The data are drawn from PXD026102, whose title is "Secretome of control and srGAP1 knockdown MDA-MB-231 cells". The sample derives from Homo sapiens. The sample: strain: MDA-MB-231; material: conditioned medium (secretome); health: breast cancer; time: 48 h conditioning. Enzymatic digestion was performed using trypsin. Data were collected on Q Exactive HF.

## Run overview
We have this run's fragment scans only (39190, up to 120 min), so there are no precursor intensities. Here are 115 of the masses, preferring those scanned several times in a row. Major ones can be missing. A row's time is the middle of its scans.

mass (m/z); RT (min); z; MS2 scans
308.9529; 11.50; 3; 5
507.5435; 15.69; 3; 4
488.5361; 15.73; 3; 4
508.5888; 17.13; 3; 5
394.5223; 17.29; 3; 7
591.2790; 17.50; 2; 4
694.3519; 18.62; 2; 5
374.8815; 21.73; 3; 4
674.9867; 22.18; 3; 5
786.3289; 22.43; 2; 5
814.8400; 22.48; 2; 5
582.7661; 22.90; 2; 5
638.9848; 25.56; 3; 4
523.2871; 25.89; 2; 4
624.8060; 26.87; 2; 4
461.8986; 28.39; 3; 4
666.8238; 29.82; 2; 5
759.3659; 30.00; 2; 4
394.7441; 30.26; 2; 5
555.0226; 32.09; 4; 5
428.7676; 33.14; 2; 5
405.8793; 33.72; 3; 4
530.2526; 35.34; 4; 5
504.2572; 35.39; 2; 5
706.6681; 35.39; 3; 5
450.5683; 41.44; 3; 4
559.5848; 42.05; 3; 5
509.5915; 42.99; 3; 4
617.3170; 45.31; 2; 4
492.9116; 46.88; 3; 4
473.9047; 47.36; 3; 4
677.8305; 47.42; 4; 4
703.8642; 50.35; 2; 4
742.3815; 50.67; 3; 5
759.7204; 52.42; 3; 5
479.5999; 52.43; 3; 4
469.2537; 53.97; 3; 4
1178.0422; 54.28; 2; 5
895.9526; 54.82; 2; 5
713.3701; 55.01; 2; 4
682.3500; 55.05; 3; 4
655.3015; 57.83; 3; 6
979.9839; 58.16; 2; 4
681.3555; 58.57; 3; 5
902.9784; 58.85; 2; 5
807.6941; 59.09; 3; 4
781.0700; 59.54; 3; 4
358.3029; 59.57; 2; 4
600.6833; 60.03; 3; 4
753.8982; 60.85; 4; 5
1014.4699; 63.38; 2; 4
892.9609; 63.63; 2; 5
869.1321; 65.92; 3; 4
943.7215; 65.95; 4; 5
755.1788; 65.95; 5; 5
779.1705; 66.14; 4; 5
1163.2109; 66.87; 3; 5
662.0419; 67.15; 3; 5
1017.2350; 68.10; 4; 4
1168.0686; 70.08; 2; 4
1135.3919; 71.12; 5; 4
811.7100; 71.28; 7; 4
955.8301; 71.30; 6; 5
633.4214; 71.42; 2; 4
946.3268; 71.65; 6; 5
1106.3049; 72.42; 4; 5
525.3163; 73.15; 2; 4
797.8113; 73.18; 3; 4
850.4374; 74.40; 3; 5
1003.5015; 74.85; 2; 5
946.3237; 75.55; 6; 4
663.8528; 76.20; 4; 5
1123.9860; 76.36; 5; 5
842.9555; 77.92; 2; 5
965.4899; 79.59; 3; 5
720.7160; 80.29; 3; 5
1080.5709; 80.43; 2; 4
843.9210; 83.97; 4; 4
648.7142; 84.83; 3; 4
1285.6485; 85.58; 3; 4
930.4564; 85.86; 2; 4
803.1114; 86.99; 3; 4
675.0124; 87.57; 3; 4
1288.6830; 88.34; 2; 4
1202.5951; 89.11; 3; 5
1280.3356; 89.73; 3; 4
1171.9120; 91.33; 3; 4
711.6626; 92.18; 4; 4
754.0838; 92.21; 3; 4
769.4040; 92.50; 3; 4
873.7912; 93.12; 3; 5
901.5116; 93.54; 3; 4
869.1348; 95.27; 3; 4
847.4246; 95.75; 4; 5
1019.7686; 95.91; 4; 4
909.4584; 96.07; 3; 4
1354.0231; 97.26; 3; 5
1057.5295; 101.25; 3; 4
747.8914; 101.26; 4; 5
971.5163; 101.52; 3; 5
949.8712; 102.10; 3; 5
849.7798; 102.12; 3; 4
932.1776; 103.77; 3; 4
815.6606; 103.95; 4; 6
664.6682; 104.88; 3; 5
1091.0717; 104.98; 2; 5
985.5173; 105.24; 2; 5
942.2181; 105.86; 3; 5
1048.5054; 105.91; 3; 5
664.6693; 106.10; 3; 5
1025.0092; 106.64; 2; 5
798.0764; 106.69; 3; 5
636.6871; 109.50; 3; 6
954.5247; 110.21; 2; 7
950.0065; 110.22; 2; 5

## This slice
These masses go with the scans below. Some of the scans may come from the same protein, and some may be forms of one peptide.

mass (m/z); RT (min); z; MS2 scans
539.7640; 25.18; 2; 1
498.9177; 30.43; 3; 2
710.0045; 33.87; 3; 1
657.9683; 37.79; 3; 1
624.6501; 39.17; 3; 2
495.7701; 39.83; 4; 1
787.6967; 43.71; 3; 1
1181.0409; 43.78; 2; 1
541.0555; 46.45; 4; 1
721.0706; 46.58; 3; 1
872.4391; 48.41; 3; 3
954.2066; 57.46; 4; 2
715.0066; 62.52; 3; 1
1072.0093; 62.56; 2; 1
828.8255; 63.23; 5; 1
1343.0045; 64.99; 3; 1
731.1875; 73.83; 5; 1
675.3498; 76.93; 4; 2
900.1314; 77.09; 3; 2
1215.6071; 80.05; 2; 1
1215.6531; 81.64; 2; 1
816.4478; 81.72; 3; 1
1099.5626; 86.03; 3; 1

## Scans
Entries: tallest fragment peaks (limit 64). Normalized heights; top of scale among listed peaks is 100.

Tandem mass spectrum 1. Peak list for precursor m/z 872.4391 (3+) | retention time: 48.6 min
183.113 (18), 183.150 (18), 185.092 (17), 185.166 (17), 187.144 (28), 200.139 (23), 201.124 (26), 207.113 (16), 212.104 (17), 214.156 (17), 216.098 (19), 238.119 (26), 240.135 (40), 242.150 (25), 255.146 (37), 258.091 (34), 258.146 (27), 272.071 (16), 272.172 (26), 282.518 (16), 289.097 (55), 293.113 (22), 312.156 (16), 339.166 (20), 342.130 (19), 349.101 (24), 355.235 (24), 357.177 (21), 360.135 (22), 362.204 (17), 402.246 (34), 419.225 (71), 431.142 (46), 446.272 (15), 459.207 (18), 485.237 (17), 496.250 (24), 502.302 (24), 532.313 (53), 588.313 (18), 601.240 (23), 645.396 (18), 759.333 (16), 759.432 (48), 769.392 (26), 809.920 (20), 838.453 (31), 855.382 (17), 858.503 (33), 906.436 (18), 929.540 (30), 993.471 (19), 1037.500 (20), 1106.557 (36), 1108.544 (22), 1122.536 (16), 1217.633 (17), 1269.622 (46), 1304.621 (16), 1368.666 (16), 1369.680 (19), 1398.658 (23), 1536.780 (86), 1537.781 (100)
Peak identities:
183.11 → b2-H2O
201.12 → b2
240.14 → b3-H2O
258.15 → b3
360.14 → C(cam)QA internal
362.20 → y3
419.23 → y4
532.31 → y5
645.40 → y6
759.43 → y7
858.50 → y8
929.54 → y9
1106.56 → b11
1217.63 → y11
1269.62 → b12
1398.66 → b13
Proposed peptide: ISGVALHDQGQYEC(cam)QAVNIIGSQK
Posterior probability: 0.99
Source protein: Peroxidasin homolog (PXDN, Q92626)

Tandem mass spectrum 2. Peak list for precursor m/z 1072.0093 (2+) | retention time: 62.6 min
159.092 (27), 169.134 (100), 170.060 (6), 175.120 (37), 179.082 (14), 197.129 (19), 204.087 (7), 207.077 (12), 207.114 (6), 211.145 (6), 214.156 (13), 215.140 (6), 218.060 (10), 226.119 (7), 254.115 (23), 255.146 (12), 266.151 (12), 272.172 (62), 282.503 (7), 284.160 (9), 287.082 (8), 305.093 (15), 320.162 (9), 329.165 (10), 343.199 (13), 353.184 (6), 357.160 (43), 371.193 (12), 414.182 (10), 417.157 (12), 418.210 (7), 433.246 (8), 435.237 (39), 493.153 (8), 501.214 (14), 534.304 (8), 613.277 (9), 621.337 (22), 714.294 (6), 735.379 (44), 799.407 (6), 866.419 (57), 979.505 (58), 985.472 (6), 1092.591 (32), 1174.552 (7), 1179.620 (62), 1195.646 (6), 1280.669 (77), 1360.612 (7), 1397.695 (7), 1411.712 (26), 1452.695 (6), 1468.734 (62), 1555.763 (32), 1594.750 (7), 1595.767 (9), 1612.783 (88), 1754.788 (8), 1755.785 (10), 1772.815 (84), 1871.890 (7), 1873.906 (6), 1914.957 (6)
Peak identities:
169.13 → PV-CO internal
175.12 → y1
197.13 → PV internal
218.06 → C(cam)G internal
254.12 → b3-H2O
255.15 → y2-NH3
266.15 → SPV-H2O internal
272.17 → y2
284.16 → SPV internal
287.08 → C(cam)GS-H2O internal
305.09 → C(cam)GS internal
343.20 → a4
353.18 → b4-H2O
357.16 → PVC(cam) internal
371.19 → b4
414.18 → PVC(cam)G internal
418.21 → y3-NH3
435.24 → y3
501.21 → PVC(cam)GS internal
534.30 → y4
621.34 → y5
714.29 → b8-H2O
735.38 → y6
866.42 → y7
979.51 → y8
1092.59 → y9
1179.62 → y10
1280.67 → y11
1411.71 → y12
1468.73 → y13
1555.76 → y14
1595.77 → y15-NH3
1612.78 → y15
1755.79 → y16-NH3
1772.82 → y16
1871.89 → y17
Proposed peptide: SSPVC(cam)GSGMTSLLMNSVYPR
Posterior probability: 0.99
Source protein: Peroxidasin homolog (PXDN, Q92626)

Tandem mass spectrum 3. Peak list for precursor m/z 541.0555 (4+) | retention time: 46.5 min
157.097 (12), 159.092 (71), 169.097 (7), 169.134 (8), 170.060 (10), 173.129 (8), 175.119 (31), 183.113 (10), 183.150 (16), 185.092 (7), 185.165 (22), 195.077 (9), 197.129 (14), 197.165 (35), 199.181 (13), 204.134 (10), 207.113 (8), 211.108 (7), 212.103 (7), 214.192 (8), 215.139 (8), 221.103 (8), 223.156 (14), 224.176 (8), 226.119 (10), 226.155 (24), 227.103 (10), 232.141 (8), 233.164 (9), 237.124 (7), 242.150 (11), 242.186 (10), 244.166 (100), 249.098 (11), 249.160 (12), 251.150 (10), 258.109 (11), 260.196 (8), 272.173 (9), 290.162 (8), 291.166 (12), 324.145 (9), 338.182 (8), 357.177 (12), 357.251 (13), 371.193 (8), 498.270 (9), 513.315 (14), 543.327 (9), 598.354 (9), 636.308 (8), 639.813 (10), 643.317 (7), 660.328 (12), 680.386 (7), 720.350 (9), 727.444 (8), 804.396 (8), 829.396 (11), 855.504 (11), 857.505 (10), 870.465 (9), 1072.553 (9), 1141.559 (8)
Peak identities:
159.09 → imm. W
214.19 → a2
224.18 → b2-H2O
226.16 → b5-H2O++
242.19 → b2
244.17 → y2
258.11 → GAE internal
291.17 → b6-NH3++
357.18 → VGAE internal
357.25 → y3
371.19 → EIQ internal
543.33 → y4
598.35 → b6
680.39 → y5
1072.55 → y8
Proposed peptide: KIVGAEIQHITYQHWLPK
Posterior probability: 0.90
Source protein: Peroxidasin homolog (PXDN, Q92626)

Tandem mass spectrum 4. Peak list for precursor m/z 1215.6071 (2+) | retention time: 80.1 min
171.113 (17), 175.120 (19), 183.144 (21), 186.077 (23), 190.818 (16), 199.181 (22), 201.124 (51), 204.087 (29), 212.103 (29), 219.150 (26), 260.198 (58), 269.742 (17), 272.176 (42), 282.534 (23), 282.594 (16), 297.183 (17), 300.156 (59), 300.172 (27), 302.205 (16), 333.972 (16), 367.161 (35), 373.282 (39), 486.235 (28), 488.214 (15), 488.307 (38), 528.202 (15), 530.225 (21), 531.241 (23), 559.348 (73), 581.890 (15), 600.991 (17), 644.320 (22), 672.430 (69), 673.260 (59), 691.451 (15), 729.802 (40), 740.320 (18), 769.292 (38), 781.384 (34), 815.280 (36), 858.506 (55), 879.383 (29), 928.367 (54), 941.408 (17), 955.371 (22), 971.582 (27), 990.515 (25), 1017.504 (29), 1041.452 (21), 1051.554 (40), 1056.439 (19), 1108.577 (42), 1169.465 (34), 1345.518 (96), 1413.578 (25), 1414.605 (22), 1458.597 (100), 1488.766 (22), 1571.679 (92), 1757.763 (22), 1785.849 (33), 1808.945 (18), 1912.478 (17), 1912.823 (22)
Peak identities:
201.12 → a2
260.20 → y2
272.18 → LW-CO internal
300.16 → LAD internal
300.17 → LW internal
373.28 → y3
486.24 → WLAD internal
488.31 → y4
531.24 → b5
559.35 → y5
644.32 → b6
672.43 → y6
673.26 → b11++
729.80 → b12++
781.38 → b7
858.51 → y7
879.38 → b14++
941.41 → b8
971.58 → y8
1056.44 → b9
1345.52 → b11
1458.60 → b12
1488.77 → y12
1571.68 → b13
1757.76 → b14
1785.85 → y14
Proposed peptide: LDSNTLHC(cam)DC(cam)EILWLADLLK selected as M+1
Posterior probability: 0.99
Source protein: Peroxidasin homolog (PXDN, Q92626)

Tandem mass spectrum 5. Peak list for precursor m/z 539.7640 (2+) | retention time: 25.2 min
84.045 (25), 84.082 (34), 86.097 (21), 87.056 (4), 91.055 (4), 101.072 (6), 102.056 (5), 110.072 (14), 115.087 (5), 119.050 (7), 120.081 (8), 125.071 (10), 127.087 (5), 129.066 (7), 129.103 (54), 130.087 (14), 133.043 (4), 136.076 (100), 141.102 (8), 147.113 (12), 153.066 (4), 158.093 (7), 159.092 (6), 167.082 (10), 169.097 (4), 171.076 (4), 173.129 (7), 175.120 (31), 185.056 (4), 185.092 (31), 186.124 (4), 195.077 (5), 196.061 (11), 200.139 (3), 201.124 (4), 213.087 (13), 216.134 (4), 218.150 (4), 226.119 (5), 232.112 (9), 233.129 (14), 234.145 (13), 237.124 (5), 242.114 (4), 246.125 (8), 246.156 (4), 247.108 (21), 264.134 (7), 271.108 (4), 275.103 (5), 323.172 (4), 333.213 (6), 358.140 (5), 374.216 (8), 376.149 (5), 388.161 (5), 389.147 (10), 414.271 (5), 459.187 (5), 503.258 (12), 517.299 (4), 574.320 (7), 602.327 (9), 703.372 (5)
Peak identities:
84.05 → imm. E-H2O
101.07 → imm. Q
102.06 → imm. E
136.08 → imm. Y
158.09 → y1-NH3
175.12 → y1
185.09 → a2
195.08 → b2-H2O
213.09 → b2
246.16 → y2
358.14 → b3-H2O
374.22 → y3
376.15 → b3
459.19 → b4-H2O
503.26 → y4
602.33 → y5
703.37 → y6
Proposed peptide: DPYTVEQAR
Posterior probability: 0.99
Source protein: Peroxidasin homolog (PXDN, Q92626)

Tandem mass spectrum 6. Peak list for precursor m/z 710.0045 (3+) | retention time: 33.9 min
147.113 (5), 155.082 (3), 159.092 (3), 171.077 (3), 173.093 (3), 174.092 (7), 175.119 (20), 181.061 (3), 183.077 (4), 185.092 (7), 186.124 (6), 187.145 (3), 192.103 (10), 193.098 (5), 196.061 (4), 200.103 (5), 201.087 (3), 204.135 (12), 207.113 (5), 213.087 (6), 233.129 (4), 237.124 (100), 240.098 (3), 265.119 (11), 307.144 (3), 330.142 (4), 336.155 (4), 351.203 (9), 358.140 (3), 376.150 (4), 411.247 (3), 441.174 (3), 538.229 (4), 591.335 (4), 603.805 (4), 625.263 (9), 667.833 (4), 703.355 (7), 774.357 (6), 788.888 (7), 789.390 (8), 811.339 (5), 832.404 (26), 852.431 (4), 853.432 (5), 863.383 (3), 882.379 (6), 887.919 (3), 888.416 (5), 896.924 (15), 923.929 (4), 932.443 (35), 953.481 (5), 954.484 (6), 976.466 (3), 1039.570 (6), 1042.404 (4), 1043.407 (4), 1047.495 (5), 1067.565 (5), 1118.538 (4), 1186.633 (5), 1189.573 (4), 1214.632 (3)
Peak identities:
173.09 → AE-CO internal
175.12 → y1
183.08 → AE-H2O internal
200.10 → AQ internal
201.09 → AE internal
237.12 → a2
265.12 → b2
330.14 → SGNA internal
336.16 → b3
411.25 → y3-NH3
591.34 → y4
603.81 → y10++
667.83 → y11++
703.36 → y12++
788.89 → y14++
789.39 → y14++ M+1
832.40 → y15++
863.38 → y6-NH3
887.92 → y16-H2O++
888.42 → y16-NH3++
896.92 → y16++
923.93 → y17-NH3++
932.44 → y17++
976.47 → y7-NH3
1118.54 → y9-NH3
1189.57 → y10-NH3
Proposed peptide: TYAESGNAQAAAIC(cam)EYPRR
Posterior probability: 0.99
Source protein: Peroxidasin homolog (PXDN, Q92626)

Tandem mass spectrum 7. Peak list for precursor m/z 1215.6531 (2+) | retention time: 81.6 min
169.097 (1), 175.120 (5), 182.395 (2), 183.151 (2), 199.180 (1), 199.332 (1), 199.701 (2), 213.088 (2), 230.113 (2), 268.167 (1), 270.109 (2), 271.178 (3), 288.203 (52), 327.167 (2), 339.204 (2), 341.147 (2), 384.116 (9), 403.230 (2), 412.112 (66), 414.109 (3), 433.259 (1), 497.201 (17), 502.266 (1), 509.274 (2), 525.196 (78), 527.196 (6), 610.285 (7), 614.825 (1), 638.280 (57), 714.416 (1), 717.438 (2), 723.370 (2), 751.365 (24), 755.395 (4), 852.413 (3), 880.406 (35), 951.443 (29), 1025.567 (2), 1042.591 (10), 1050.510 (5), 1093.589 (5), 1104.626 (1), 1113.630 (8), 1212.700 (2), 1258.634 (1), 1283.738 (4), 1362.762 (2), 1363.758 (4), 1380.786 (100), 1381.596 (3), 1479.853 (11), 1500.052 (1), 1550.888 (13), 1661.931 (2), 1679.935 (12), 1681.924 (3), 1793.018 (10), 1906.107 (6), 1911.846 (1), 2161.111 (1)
Peak identities:
169.10 → PA internal
175.12 → y1
230.11 → QT internal
268.17 → AVP internal
271.18 → y2-NH3
288.20 → y2
327.17 → PQT internal
339.20 → AVPA internal
384.12 → a3
403.23 → y3
412.11 → b3
497.20 → a4
525.20 → b4
610.29 → a5
638.28 → b5
723.37 → a6
751.37 → b6
852.41 → a7
880.41 → b7
951.44 → b8
1025.57 → y9-NH3
1042.59 → y9
1050.51 → b9
1113.63 → y10
1212.70 → y11
1283.74 → y12
1362.76 → y13-H2O
1363.76 → y13-NH3
1380.79 → y13
1479.85 → y14
1550.89 → y15
1661.93 → y16-H2O
1679.94 → y16
1793.02 → y17
1906.11 → y18
Proposed peptide: C(pyrocam)MHLLLEAVPAVAPQTSILDLR
Posterior probability: 0.70
Source protein: Peroxidasin homolog (PXDN, Q92626), if the peptide is right

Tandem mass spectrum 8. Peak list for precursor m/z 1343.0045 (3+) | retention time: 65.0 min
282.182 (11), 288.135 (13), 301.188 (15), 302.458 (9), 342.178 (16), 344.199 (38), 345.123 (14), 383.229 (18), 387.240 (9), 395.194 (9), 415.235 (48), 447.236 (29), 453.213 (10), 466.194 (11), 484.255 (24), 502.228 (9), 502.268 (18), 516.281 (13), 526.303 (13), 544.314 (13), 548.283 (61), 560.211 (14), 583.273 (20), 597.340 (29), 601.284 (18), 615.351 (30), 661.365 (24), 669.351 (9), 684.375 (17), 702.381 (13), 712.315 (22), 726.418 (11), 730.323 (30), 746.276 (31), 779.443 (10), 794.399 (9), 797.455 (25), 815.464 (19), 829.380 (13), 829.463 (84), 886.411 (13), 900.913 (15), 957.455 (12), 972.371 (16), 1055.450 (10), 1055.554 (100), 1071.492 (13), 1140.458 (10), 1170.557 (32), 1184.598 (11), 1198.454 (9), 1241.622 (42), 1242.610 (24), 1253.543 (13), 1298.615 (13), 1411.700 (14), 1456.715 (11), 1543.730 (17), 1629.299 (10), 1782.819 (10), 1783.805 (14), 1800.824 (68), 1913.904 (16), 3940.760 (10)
Peak identities:
282.18 → PAI internal
288.14 → TW internal
342.18 → NVQ internal
344.20 → PVF internal
345.12 → PC(cam)S internal
383.23 → PAIT internal
395.19 → PEPA internal
415.24 → y7++
447.24 → y3
502.27 → PVFAS internal
526.30 → b5-H2O
544.31 → b5
548.28 → y4
560.21 → PC(cam)SSQ internal
597.34 → b6-H2O
601.28 → PSDTTV internal
615.35 → b6
661.37 → y5
684.38 → b7-H2O
702.38 → b7
797.46 → b8-H2O
815.46 → b8
829.46 → y7
900.91 → y16++
957.46 → y17++
1055.55 → y9
1184.60 → y10
1241.62 → y11
1456.72 → y13
1543.73 → y14
1782.82 → y16-H2O
1783.81 → y16-NH3
1800.82 → y16
1913.90 → y17
Proposed peptide: VTPVFASIPSDTTVEVGANVQLPC(cam)SSQGEPEPAITWNK selected as M+1
Posterior probability: 0.80
Alternative assignments: VTPVFASIPSDTTVEVGAN(deam)VQLPC(cam)SSQGEPEPAITWNK - 0.05
Either deamidation, or the instrument picked a heavier isotope.
Source protein: Peroxidasin homolog (PXDN, Q92626)

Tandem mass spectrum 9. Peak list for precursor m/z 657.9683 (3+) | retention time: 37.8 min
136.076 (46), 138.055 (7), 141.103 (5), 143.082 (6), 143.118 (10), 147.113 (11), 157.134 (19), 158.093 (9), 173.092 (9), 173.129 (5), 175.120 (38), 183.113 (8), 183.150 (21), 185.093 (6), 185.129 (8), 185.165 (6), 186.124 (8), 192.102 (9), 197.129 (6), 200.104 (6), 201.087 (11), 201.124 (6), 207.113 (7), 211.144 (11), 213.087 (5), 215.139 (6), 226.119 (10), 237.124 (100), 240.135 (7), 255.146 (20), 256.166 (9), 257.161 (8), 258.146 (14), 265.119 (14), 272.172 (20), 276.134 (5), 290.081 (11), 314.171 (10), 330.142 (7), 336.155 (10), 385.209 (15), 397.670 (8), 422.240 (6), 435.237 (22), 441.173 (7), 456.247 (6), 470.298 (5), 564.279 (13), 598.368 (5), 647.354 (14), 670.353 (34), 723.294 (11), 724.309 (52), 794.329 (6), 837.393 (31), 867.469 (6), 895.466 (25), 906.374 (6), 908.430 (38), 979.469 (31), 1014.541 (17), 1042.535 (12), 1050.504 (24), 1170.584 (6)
Compared with scan 6, the neutral mass is about 156.11 Da lighter. Shared peaks include that scan's b2, b3 and y1. Moved by the same mass: scan 6's y4 to 435.24 (y3 here).
Peak identities:
136.08 → imm. Y
143.08 → AA internal
157.13 → AI-CO internal
158.09 → y1-NH3
173.09 → AE-CO internal
175.12 → y1
185.13 → AI internal
200.10 → AQ internal
201.09 → AE internal
237.12 → a2
255.15 → y2-NH3
256.17 → AAI internal
265.12 → b2
272.17 → y2
290.08 → C(cam)E internal
330.14 → SGNA internal
336.16 → b3
435.24 → y3
564.28 → y4
723.29 → b7
724.31 → y5
794.33 → b8
837.39 → y6
908.43 → y7
979.47 → y8
1050.50 → y9
Proposed peptide: TYAESGNAQAAAIC(cam)EYPR
Posterior probability: 0.99
Source protein: Peroxidasin homolog (PXDN, Q92626)

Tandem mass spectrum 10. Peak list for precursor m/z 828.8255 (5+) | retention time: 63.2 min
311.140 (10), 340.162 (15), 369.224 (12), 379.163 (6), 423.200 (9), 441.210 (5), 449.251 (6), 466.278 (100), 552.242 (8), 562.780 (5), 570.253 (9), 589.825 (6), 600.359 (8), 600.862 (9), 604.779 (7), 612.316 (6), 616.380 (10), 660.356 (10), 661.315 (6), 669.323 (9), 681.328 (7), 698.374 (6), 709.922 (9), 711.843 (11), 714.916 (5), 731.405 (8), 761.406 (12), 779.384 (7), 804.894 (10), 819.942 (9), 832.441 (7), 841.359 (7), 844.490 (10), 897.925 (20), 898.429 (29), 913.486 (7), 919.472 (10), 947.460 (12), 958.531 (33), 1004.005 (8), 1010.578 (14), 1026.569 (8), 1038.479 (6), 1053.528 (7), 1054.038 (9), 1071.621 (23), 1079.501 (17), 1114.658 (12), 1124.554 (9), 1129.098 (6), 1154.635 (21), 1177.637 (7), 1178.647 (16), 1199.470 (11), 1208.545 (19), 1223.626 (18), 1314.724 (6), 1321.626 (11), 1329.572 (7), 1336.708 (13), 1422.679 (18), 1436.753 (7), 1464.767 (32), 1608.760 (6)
Peak identities:
311.14 → b2
340.16 → a3
369.22 → y3
441.21 → y12+++
449.25 → y4-NH3
466.28 → y4
552.24 → b5
562.78 → b10++
570.25 → PQNTE internal
604.78 → y11++
612.32 → b11++
660.36 → y6
661.32 → y12++
669.32 → PQNTEV internal
711.84 → y13++
761.41 → y7
779.38 → b7
804.89 → y15++
832.44 → y8
897.93 → y17++
898.43 → y17++ M+1
919.47 → y9
947.46 → y18++
1004.01 → y19++
1053.53 → y20++
1054.04 → y20++ M+1
1079.50 → y10
1124.55 → b10
1208.55 → y11
1223.63 → b11
1321.63 → y12
1336.71 → b12
1422.68 → y13
1464.77 → b13
1608.76 → y15
Proposed peptide: YFGSPARPTFVIQPQNTEVLVGESVTLEC(cam)SATGHPPPR selected as M+1
Posterior probability: 0.90
Source protein: Peroxidasin homolog (PXDN, Q92626)

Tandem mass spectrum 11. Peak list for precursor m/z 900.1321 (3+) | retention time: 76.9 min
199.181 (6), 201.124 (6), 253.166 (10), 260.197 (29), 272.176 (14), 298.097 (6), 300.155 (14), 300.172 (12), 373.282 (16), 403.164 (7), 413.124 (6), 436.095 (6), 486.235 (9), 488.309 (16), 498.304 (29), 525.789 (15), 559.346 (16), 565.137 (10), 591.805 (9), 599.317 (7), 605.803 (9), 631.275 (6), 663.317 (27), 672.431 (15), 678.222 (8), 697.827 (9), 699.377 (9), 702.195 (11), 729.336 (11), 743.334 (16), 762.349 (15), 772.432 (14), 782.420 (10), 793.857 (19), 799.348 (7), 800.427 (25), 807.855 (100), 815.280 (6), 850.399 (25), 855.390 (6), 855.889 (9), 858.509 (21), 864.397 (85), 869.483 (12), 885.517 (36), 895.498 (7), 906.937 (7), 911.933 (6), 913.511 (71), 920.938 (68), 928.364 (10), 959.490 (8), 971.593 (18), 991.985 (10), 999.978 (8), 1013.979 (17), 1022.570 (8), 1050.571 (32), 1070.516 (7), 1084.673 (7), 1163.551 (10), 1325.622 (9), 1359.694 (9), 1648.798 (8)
Peak identities:
253.17 → b2-NH3
260.20 → y2
272.18 → LW-CO internal
298.10 → HC(cam) internal
300.16 → LAD internal
300.17 → LW internal
373.28 → y3
403.16 → C(cam)EI internal
413.12 → HC(cam)D internal
436.10 → C(cam)DC(cam) internal
486.24 → WLAD internal
488.31 → y4
498.30 → b4
525.79 → b9++
559.35 → y5
565.14 → C(cam)DC(cam)E internal
605.80 → b10++
663.32 → b11++
672.43 → y6
699.38 → b6
743.33 → b12++
772.43 → a7
782.42 → b7-H2O
799.35 → b13-NH3++
800.43 → b7
807.86 → b13++
855.39 → b14-H2O++
855.89 → b14-NH3++
858.51 → y7
864.40 → b14++
885.52 → a8
895.50 → b8-H2O
911.93 → b15-H2O++
913.51 → b8
920.94 → b15++
971.59 → y8
991.99 → y16-NH3++
1013.98 → b16++
1022.57 → a9
1050.57 → b9
1070.52 → b17++
1084.67 → y9
1163.55 → b19++
1325.62 → b11
1648.80 → y13
Proposed peptide: LRLDSNTLHC(cam)DC(cam)EILWLADLLK
Posterior probability: 0.99
Source protein: Peroxidasin homolog (PXDN, Q92626)

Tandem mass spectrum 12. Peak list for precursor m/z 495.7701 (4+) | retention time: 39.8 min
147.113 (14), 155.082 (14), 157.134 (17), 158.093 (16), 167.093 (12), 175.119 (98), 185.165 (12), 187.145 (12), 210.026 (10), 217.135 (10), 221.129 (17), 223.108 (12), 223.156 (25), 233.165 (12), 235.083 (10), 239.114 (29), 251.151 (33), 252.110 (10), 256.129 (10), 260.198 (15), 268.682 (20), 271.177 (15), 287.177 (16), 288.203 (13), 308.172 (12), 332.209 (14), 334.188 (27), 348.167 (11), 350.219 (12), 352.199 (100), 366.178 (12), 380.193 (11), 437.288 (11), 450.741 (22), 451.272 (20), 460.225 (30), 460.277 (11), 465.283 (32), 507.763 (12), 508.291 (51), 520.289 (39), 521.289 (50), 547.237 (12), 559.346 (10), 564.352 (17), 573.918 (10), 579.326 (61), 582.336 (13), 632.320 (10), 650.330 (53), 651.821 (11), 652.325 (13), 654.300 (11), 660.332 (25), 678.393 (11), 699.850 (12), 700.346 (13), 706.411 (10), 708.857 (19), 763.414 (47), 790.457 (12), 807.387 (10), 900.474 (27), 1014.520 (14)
Peak identities:
155.08 → PG internal
158.09 → y1-NH3
175.12 → y1
187.15 → a2
223.16 → HL-CO internal
239.11 → TH internal
251.15 → HL internal
252.11 → NH internal
256.13 → PGT internal
334.19 → b3-H2O
350.22 → HLV internal
352.20 → b3
380.19 → HLE internal
437.29 → a4
450.74 → y7++
465.28 → b4
507.76 → y8++
521.29 → y4
564.35 → b5
632.32 → y5-H2O
650.33 → y5
651.82 → y11-NH3++
652.33 → y11-NH3++ M+1
654.30 → PGTFNH internal
660.33 → y11++
699.85 → y12-H2O++
700.35 → y12-NH3++
708.86 → y12++
763.41 → y6
900.47 → y7
1014.52 → y8
Proposed peptide: ITHLVPGTFNHLESMKR
Posterior probability: 0.99
Source protein: Peroxidasin homolog (PXDN, Q92626)
Probable co-eluting peptide: IFKSDSEVAGYIR, charge 3, m/z 495.60; its peaks: y2 288.20, y4 508.29, y5 579.33, y6 678.39, b7 807.39

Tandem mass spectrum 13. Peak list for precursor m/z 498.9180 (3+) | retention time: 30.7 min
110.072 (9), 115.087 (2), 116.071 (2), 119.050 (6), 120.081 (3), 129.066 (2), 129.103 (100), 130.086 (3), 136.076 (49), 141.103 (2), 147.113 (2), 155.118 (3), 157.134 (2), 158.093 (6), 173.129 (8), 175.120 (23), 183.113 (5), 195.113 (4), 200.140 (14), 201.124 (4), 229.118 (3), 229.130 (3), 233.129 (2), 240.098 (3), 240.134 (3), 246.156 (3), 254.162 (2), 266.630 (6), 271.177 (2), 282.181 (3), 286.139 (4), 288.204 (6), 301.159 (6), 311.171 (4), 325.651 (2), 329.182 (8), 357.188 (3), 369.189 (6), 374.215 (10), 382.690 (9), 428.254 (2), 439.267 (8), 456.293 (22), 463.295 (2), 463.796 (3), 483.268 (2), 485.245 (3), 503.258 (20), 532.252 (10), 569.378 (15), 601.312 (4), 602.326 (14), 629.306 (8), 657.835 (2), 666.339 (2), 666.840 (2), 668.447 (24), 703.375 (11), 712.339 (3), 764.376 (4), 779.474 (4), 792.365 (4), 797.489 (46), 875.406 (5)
Against scan 5, this peptide measures about 416.22 Da heavier. Recurring here: that scan's y1, y2, y3, y4, y5 and y6. Moved by the same mass: that scan's b2 to 629.31 (b5 here), b3 to 792.37 (b6 here).
Peak identities:
136.08 → imm. Y
158.09 → y1-NH3
175.12 → y1
229.13 → y2-NH3
233.13 → a2
246.16 → y2
266.63 → b4++
357.19 → y3-NH3
369.19 → PRD internal
374.22 → y3
485.25 → y4-H2O
503.26 → y4
532.25 → b4
601.31 → a5
602.33 → y5
629.31 → b5
666.34 → y11++
666.84 → y11++ M+1
703.38 → y6
764.38 → a6
792.37 → b6
875.41 → b7-H2O
Proposed peptide: YPRDPYTVEQAR
Posterior probability: 0.99
Source protein: Peroxidasin homolog (PXDN, Q92626)

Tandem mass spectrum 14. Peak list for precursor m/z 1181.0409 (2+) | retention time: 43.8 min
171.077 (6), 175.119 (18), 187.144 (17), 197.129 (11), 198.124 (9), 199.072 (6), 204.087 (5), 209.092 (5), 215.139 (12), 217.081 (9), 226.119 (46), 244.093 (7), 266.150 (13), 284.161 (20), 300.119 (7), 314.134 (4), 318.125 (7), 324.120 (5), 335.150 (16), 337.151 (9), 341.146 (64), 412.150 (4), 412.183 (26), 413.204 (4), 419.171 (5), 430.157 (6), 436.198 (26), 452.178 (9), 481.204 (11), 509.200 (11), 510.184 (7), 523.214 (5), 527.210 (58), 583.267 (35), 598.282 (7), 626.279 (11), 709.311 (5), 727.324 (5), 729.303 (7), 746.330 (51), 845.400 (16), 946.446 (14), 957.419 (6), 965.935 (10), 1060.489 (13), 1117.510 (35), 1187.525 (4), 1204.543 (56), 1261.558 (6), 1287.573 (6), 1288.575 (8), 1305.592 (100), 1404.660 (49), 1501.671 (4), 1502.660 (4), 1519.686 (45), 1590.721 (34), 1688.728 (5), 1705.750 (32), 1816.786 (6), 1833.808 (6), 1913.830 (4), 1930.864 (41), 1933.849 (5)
Peak identities:
175.12 → y1
187.14 → a2
197.13 → b2-H2O
198.12 → PQ-CO internal
199.07 → SE-H2O internal
215.14 → b2
217.08 → SE internal
226.12 → PQ internal
244.09 → QD internal
284.16 → b3-H2O
314.13 → SEP internal
318.13 → y2-NH3
335.15 → y2
341.15 → PQD internal
412.18 → PQDA internal
413.20 → b4-H2O
419.17 → y3-NH3
430.16 → QDAD internal
436.20 → y3
527.21 → PQDAD internal
583.27 → y4
626.28 → PQDADV internal
729.30 → y5-NH3
746.33 → y5
845.40 → y6
946.45 → y7
957.42 → b9
965.94 → y17++
1060.49 → y8
1117.51 → y9
1187.53 → y10-NH3
1204.54 → y10
1287.57 → y11-H2O
1288.58 → y11-NH3
1305.59 → y11
1404.66 → y12
1501.67 → y13-H2O
1502.66 → y13-NH3
1519.69 → y13
1590.72 → y14
1688.73 → y15-NH3
1705.75 → y15
1816.79 → y16-NH3
1833.81 → y16
1913.83 → y17-NH3
1930.86 → y17
Proposed peptide: ITSEPQDADVTSGNTVYFTC(cam)R
Posterior probability: 0.99
Source protein: Peroxidasin homolog (PXDN, Q92626)

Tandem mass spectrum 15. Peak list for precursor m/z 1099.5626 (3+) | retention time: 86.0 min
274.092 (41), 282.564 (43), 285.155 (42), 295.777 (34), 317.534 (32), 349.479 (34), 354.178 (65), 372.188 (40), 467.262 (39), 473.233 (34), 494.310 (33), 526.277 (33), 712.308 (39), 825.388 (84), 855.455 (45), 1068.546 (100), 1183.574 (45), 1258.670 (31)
Peak identities:
285.16 → b3
354.18 → b4-H2O
372.19 → b4
467.26 → b5-H2O
494.31 → y4
526.28 → FQHL internal
712.31 → PDSFQH internal
855.46 → b8
1068.55 → y9
1183.57 → y10
Proposed peptide: (carb)-GLASLEQLYLHFNQIETLDPDSFQHLPK
Posterior probability: 0.40
Source protein: Peroxidasin homolog (PXDN, Q92626), if the peptide is right

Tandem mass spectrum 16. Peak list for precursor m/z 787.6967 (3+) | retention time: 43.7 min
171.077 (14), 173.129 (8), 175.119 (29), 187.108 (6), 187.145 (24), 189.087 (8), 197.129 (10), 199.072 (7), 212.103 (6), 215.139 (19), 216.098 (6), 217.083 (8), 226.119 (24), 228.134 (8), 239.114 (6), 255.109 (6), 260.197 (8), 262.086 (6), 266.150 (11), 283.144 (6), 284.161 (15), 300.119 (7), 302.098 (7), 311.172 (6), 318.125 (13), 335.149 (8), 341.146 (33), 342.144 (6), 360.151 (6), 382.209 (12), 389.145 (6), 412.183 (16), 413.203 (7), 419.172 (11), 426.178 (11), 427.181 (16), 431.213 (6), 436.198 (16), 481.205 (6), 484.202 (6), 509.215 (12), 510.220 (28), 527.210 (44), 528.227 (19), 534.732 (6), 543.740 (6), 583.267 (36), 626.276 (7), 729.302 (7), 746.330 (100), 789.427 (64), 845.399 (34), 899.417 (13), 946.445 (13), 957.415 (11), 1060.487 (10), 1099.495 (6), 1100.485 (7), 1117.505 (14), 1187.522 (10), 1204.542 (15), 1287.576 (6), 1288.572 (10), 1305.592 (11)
Same neutral mass as scan 14, in a different charge state and at about the same time. Recurring here: that scan's y4, y5, y6, y7, y8, y9, y10 and y11.
Peak identities:
171.08 → TS-H2O internal
175.12 → y1
187.15 → a2
189.09 → TS internal
197.13 → b2-H2O
199.07 → SE-H2O internal
215.14 → b2
216.10 → NT internal
217.08 → SE internal
226.12 → PQ internal
262.09 → TC(cam) internal
284.16 → b3-H2O
302.10 → DAD internal
318.13 → y2-NH3
335.15 → y2
341.15 → PQD internal
360.15 → TSGN internal
412.18 → PQDA internal
413.20 → b4-H2O
419.17 → y3-NH3
431.21 → b4
436.20 → y3
527.21 → PQDAD internal
583.27 → y4
626.28 → PQDADV internal
729.30 → y5-NH3
746.33 → y5
845.40 → y6
946.45 → y7
957.42 → b9
1060.49 → y8
1099.50 → y9-H2O
1100.49 → y9-NH3
1117.51 → y9
1187.52 → y10-NH3
1204.54 → y10
1287.58 → y11-H2O
1288.57 → y11-NH3
1305.59 → y11
Proposed peptide: ITSEPQDADVTSGNTVYFTC(cam)R
Posterior probability: 0.99
Source protein: Peroxidasin homolog (PXDN, Q92626)

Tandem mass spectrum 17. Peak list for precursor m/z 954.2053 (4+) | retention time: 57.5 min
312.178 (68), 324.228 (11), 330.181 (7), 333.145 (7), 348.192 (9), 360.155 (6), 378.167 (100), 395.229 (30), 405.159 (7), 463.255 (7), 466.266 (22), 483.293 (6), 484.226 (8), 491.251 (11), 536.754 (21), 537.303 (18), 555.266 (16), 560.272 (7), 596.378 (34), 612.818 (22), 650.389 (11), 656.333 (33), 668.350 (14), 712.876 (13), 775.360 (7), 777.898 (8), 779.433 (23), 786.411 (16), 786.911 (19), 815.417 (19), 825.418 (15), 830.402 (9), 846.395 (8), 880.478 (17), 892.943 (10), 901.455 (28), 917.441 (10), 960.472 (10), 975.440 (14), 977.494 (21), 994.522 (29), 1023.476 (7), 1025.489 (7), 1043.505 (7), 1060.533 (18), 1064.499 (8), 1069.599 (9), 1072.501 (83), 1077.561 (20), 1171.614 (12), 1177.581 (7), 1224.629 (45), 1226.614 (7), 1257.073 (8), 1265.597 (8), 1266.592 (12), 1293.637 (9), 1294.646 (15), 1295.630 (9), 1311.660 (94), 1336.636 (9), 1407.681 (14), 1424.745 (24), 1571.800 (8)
Peak identities:
312.18 → y2
324.23 → PLL internal
395.23 → SPIP internal
405.16 → PC(cam)F internal
466.27 → b5-NH3
483.29 → b5
484.23 → y4
536.75 → y9++
555.27 → y5
596.38 → b6
668.35 → y6
815.42 → y7
975.44 → y8
1069.60 → b11
1072.50 → y9
1257.07 → b23-H2O++
Proposed peptide: SGKPLLPFATGPPTEC(cam)M(ox)RDENESPIPC(cam)FLAGDHR selected as M+1
Posterior probability: 0.20
Alternative assignments: SGKPLLPFATGPPTEC(cam)M(ox)RDEN(deam)ESPIPC(cam)FLAGDHR - 0.15
Source protein: Peroxidasin homolog (PXDN, Q92626), if the peptide is right

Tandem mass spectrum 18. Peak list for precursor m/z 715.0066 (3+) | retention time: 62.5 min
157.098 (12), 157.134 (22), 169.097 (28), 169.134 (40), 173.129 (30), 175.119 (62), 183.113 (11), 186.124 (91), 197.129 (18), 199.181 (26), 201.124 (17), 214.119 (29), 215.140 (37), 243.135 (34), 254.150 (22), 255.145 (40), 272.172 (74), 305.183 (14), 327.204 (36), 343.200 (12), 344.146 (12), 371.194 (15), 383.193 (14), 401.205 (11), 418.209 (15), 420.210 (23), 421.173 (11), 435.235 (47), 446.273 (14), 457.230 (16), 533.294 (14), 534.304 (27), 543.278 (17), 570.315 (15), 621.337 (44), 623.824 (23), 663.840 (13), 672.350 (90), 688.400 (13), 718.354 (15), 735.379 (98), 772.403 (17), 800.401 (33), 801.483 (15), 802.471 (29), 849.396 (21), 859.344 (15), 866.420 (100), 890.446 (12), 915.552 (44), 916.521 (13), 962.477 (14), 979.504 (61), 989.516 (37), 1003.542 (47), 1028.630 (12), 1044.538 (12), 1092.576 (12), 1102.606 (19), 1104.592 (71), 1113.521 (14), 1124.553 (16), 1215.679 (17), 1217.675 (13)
Same neutral mass as scan 2, at another charge and at about the same time. Recurring here: scan 2's y1, y2, y3, y4, y5, y6, y7 and y8.
Peak identities:
175.12 → y1
255.15 → y2-NH3
272.17 → y2
343.20 → a4
371.19 → b4
418.21 → y3-NH3
435.24 → y3
534.30 → y4
621.34 → y5
718.35 → y6-NH3
735.38 → y6
849.40 → y7-NH3
866.42 → y7
962.48 → y8-NH3
979.50 → y8
Proposed peptide: SSPVC(cam)GSGMTSLLMNSVYPR
Posterior probability: 0.99
Source protein: Peroxidasin homolog (PXDN, Q92626)
Probable co-eluting peptide: GTIEILSDVQLIK, charge 2, m/z 714.92; its peaks: b4 401.21, y7 802.47, y8 915.55, y9 1028.63

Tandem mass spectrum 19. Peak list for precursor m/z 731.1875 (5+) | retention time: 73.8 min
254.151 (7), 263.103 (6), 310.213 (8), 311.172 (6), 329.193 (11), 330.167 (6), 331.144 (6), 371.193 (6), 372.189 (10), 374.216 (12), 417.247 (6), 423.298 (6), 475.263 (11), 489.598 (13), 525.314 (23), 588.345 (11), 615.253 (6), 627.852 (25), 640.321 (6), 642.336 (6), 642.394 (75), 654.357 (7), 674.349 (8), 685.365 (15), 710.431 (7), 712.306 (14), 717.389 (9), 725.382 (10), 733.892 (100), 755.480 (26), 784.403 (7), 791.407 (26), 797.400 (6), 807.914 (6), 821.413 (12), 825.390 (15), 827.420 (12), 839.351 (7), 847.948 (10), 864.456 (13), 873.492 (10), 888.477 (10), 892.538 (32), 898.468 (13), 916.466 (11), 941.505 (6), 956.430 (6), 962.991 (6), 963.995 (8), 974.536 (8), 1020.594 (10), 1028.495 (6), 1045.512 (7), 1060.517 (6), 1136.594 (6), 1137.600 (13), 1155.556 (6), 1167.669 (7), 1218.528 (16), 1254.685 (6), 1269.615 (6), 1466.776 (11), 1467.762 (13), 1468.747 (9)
Peak identities:
311.17 → b4-H2O
330.17 → SLE internal
371.19 → LEQ internal
417.25 → y3
489.60 → y12+++
627.85 → y10++
642.34 → y16+++
642.39 → y5
685.37 → y11++
712.31 → PDSFQH internal
725.38 → y12-NH3++
733.89 → y12++
755.48 → y6
791.41 → y13++
807.91 → b14++
847.95 → y14++
864.46 → b15++
892.54 → y7
898.47 → y15++
962.99 → y16++
1020.59 → y8
1137.60 → y28+++
1167.67 → y9
1254.69 → y10
1466.78 → y12
1468.75 → b13-H2O
Proposed peptide: GLASLEQLYLHFNQIETLDPDSFQHLPKLER
Posterior probability: 0.99
Source protein: Peroxidasin homolog (PXDN, Q92626)

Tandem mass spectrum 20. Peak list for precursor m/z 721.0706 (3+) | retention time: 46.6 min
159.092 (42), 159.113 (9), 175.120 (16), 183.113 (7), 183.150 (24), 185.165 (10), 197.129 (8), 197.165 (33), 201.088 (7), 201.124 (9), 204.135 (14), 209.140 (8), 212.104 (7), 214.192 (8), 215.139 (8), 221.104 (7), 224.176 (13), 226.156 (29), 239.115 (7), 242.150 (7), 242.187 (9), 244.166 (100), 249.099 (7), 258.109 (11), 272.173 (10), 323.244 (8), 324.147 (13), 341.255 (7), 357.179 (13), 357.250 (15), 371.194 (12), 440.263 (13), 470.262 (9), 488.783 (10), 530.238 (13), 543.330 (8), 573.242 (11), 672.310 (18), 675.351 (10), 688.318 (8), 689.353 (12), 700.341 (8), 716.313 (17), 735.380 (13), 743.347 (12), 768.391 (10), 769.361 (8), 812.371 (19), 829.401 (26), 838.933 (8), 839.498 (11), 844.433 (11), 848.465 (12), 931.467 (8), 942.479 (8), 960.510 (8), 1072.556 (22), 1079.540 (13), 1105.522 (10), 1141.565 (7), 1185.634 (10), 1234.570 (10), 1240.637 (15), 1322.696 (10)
Same neutral mass as scan 3, at another charge and at about the same time. The peaks in common include scan 3's b2, y2, y3, y4 and y8.
Peak identities:
159.09 → imm. W
214.19 → a2
224.18 → b2-H2O
226.16 → b5-H2O++
242.19 → b2
244.17 → y2
258.11 → GAE internal
323.24 → b3-H2O
341.26 → b3
357.18 → VGAE internal
357.25 → y3
371.19 → EIQ internal
488.78 → b9++
530.24 → TYQH internal
543.33 → y4
839.50 → b8
960.51 → y16++
1072.56 → y8
1185.63 → y9
1322.70 → y10
Proposed peptide: KIVGAEIQHITYQHWLPK
Posterior probability: 0.90
Source protein: Peroxidasin homolog (PXDN, Q92626)

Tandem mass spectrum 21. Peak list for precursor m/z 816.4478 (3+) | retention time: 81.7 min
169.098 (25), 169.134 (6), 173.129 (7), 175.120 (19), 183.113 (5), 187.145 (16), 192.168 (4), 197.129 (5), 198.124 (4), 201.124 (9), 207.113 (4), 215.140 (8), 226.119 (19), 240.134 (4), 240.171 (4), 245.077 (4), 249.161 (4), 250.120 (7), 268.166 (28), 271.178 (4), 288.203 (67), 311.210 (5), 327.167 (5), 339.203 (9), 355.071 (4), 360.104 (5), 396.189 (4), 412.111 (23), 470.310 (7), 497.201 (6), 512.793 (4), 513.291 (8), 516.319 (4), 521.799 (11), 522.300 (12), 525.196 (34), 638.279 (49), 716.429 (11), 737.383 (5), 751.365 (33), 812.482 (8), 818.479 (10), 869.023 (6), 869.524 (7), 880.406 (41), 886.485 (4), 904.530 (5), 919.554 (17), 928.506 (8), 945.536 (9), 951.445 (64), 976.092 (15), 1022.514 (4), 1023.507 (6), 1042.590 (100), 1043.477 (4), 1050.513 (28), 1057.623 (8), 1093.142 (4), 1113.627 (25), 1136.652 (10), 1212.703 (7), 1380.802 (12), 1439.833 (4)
Peak identities:
175.12 → y1
268.17 → AVP internal
271.18 → y2-NH3
288.20 → y2
327.17 → PQT internal
339.20 → AVPA internal
512.79 → y9-H2O++
513.29 → y9-NH3++
516.32 → y4
521.80 → y9++
522.30 → y9++ M+1
716.43 → y6
928.51 → y8-NH3
945.54 → y8
1042.59 → y9
1113.63 → y10
1212.70 → y11
1380.80 → y13
Proposed peptide: C(cam)MHLLLEAVPAVAPQTSILDLR
Posterior probability: 0.90
Source protein: Peroxidasin homolog (PXDN, Q92626)

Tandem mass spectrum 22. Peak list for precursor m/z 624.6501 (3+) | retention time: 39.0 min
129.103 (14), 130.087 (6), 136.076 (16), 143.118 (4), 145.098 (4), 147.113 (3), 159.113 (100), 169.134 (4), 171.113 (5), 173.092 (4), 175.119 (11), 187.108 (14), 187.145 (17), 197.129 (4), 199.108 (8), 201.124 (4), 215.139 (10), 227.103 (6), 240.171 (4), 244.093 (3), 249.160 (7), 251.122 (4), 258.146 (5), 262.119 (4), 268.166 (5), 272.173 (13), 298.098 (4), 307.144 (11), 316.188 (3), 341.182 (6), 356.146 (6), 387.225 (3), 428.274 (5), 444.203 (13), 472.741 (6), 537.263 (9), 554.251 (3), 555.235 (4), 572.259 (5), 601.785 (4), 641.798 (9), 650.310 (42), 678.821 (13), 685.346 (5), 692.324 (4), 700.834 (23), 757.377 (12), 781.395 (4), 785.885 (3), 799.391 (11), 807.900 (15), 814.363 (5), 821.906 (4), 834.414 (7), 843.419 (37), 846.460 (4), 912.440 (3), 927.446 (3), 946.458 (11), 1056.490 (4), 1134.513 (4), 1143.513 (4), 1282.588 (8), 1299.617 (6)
Peak identities:
143.12 → VA-CO internal
145.10 → AT-CO internal
159.11 → a2
171.11 → VA internal
173.09 → AT internal
175.12 → y1
187.11 → b2
187.15 → TI-CO internal
197.13 → TI-H2O internal
199.11 → TP internal
215.14 → TI internal
227.10 → PE internal
258.15 → b3
272.17 → y2
316.19 → TIT internal
341.18 → b4-H2O
356.15 → PEE internal
387.23 → ATIT internal
428.27 → y3
472.74 → y7++
537.26 → y8++
601.79 → y9++
641.80 → y10-NH3++
650.31 → y10++
692.32 → y11-NH3++
700.83 → y11++
757.38 → y12++
799.39 → y13-NH3++
807.90 → y13++
814.36 → y6-NH3
834.41 → y14-H2O++
843.42 → y14++
927.45 → y7-NH3
1056.49 → y8-NH3
1282.59 → y10-NH3
1299.62 → y10
Proposed peptide: SVATITPEELNC(cam)ERPR
Posterior probability: 0.99
Source protein: Peroxidasin homolog (PXDN, Q92626)

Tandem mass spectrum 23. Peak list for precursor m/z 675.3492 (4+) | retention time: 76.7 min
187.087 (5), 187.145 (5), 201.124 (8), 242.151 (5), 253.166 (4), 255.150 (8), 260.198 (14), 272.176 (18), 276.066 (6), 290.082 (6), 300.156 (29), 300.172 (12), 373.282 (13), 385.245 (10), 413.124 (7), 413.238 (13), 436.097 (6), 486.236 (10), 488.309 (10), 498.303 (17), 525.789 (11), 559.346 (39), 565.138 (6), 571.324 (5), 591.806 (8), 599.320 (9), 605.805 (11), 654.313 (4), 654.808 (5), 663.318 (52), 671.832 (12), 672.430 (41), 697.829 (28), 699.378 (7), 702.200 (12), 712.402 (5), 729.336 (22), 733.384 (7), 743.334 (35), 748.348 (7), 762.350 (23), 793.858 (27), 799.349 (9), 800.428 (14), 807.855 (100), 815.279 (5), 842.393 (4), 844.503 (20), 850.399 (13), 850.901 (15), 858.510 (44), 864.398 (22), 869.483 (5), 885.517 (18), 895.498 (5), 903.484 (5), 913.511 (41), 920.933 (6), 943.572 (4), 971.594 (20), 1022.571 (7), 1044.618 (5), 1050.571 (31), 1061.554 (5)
Same neutral mass as scan 11, at another charge and at about the same time. Recurring here: that scan's b15++, y2, y3, y4, y5, y6, y7 and y8.
Peak identities:
187.15 → y3++
253.17 → b2-NH3
260.20 → y2
272.18 → LW-CO internal
276.07 → C(cam)D internal
290.08 → C(cam)E internal
300.16 → LAD internal
300.17 → LW internal
373.28 → y3
413.12 → HC(cam)D internal
413.24 → LADL internal
436.10 → C(cam)DC(cam) internal
486.24 → WLAD internal
488.31 → y4
498.30 → b4
525.79 → b9++
559.35 → y5
565.14 → C(cam)DC(cam)E internal
605.81 → b10++
654.31 → b11-H2O++
654.81 → b11-NH3++
663.32 → b11++
672.43 → y6
699.38 → b6
743.33 → b12++
799.35 → b13-NH3++
800.43 → b7
807.86 → b13++
858.51 → y7
864.40 → b14++
885.52 → a8
895.50 → b8-H2O
913.51 → b8
920.93 → b15++
971.59 → y8
1022.57 → a9
1050.57 → b9
Proposed peptide: LRLDSNTLHC(cam)DC(cam)EILWLADLLK
Posterior probability: 0.99
Source protein: Peroxidasin homolog (PXDN, Q92626)

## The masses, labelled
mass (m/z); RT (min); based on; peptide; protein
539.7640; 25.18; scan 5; DPYTVEQAR; PXDN
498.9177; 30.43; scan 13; YPRDPYTVEQAR; PXDN
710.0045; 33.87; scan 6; TYAESGNAQAAAIC(cam)EYPRR; PXDN
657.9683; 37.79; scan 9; TYAESGNAQAAAIC(cam)EYPR; PXDN
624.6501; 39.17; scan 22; SVATITPEELNC(cam)ERPR; PXDN
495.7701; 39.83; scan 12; ITHLVPGTFNHLESMKR; PXDN
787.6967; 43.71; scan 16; ITSEPQDADVTSGNTVYFTC(cam)R; PXDN
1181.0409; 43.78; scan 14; ITSEPQDADVTSGNTVYFTC(cam)R; PXDN
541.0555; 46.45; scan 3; KIVGAEIQHITYQHWLPK; PXDN
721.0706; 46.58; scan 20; KIVGAEIQHITYQHWLPK; PXDN
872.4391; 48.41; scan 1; ISGVALHDQGQYEC(cam)QAVNIIGSQK; PXDN
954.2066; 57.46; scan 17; SGKPLLPFATGPPTEC(cam)M(ox)RDENESPIPC(cam)FLAGDHR selected as M+1 (only a guess); PXDN, if the peptide is right
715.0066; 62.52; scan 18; SSPVC(cam)GSGMTSLLMNSVYPR; PXDN
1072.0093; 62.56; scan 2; SSPVC(cam)GSGMTSLLMNSVYPR; PXDN
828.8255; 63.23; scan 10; YFGSPARPTFVIQPQNTEVLVGESVTLEC(cam)SATGHPPPR selected as M+1; PXDN
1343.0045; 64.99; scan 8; VTPVFASIPSDTTVEVGANVQLPC(cam)SSQGEPEPAITWNK selected as M+1 (uncertain); PXDN
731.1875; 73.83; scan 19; GLASLEQLYLHFNQIETLDPDSFQHLPKLER; PXDN
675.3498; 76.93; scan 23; LRLDSNTLHC(cam)DC(cam)EILWLADLLK; PXDN
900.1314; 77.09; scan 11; LRLDSNTLHC(cam)DC(cam)EILWLADLLK; PXDN
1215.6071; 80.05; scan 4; LDSNTLHC(cam)DC(cam)EILWLADLLK selected as M+1; PXDN
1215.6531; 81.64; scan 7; C(pyrocam)MHLLLEAVPAVAPQTSILDLR (uncertain); PXDN, if the peptide is right
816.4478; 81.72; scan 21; C(cam)MHLLLEAVPAVAPQTSILDLR; PXDN
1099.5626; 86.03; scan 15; (carb)-GLASLEQLYLHFNQIETLDPDSFQHLPK (only a guess); PXDN, if the peptide is right

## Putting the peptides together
- Scans 1, 2, 3, 4, 5, 6, 8, 9, 10, 11, 12, 13, 14, 16, 18, 19, 20, 21, 22 and 23: 16 peptides of Peroxidasin homolog (PXDN, Q92626). These scans cover residues 49-70, 132-162, 170-227, 232-268, 335-372, 489-512, 523-560, 663-674, 881-900 and 1020-1037 of its 1479 residues. Scans 7, 15 and 17 may belong here too.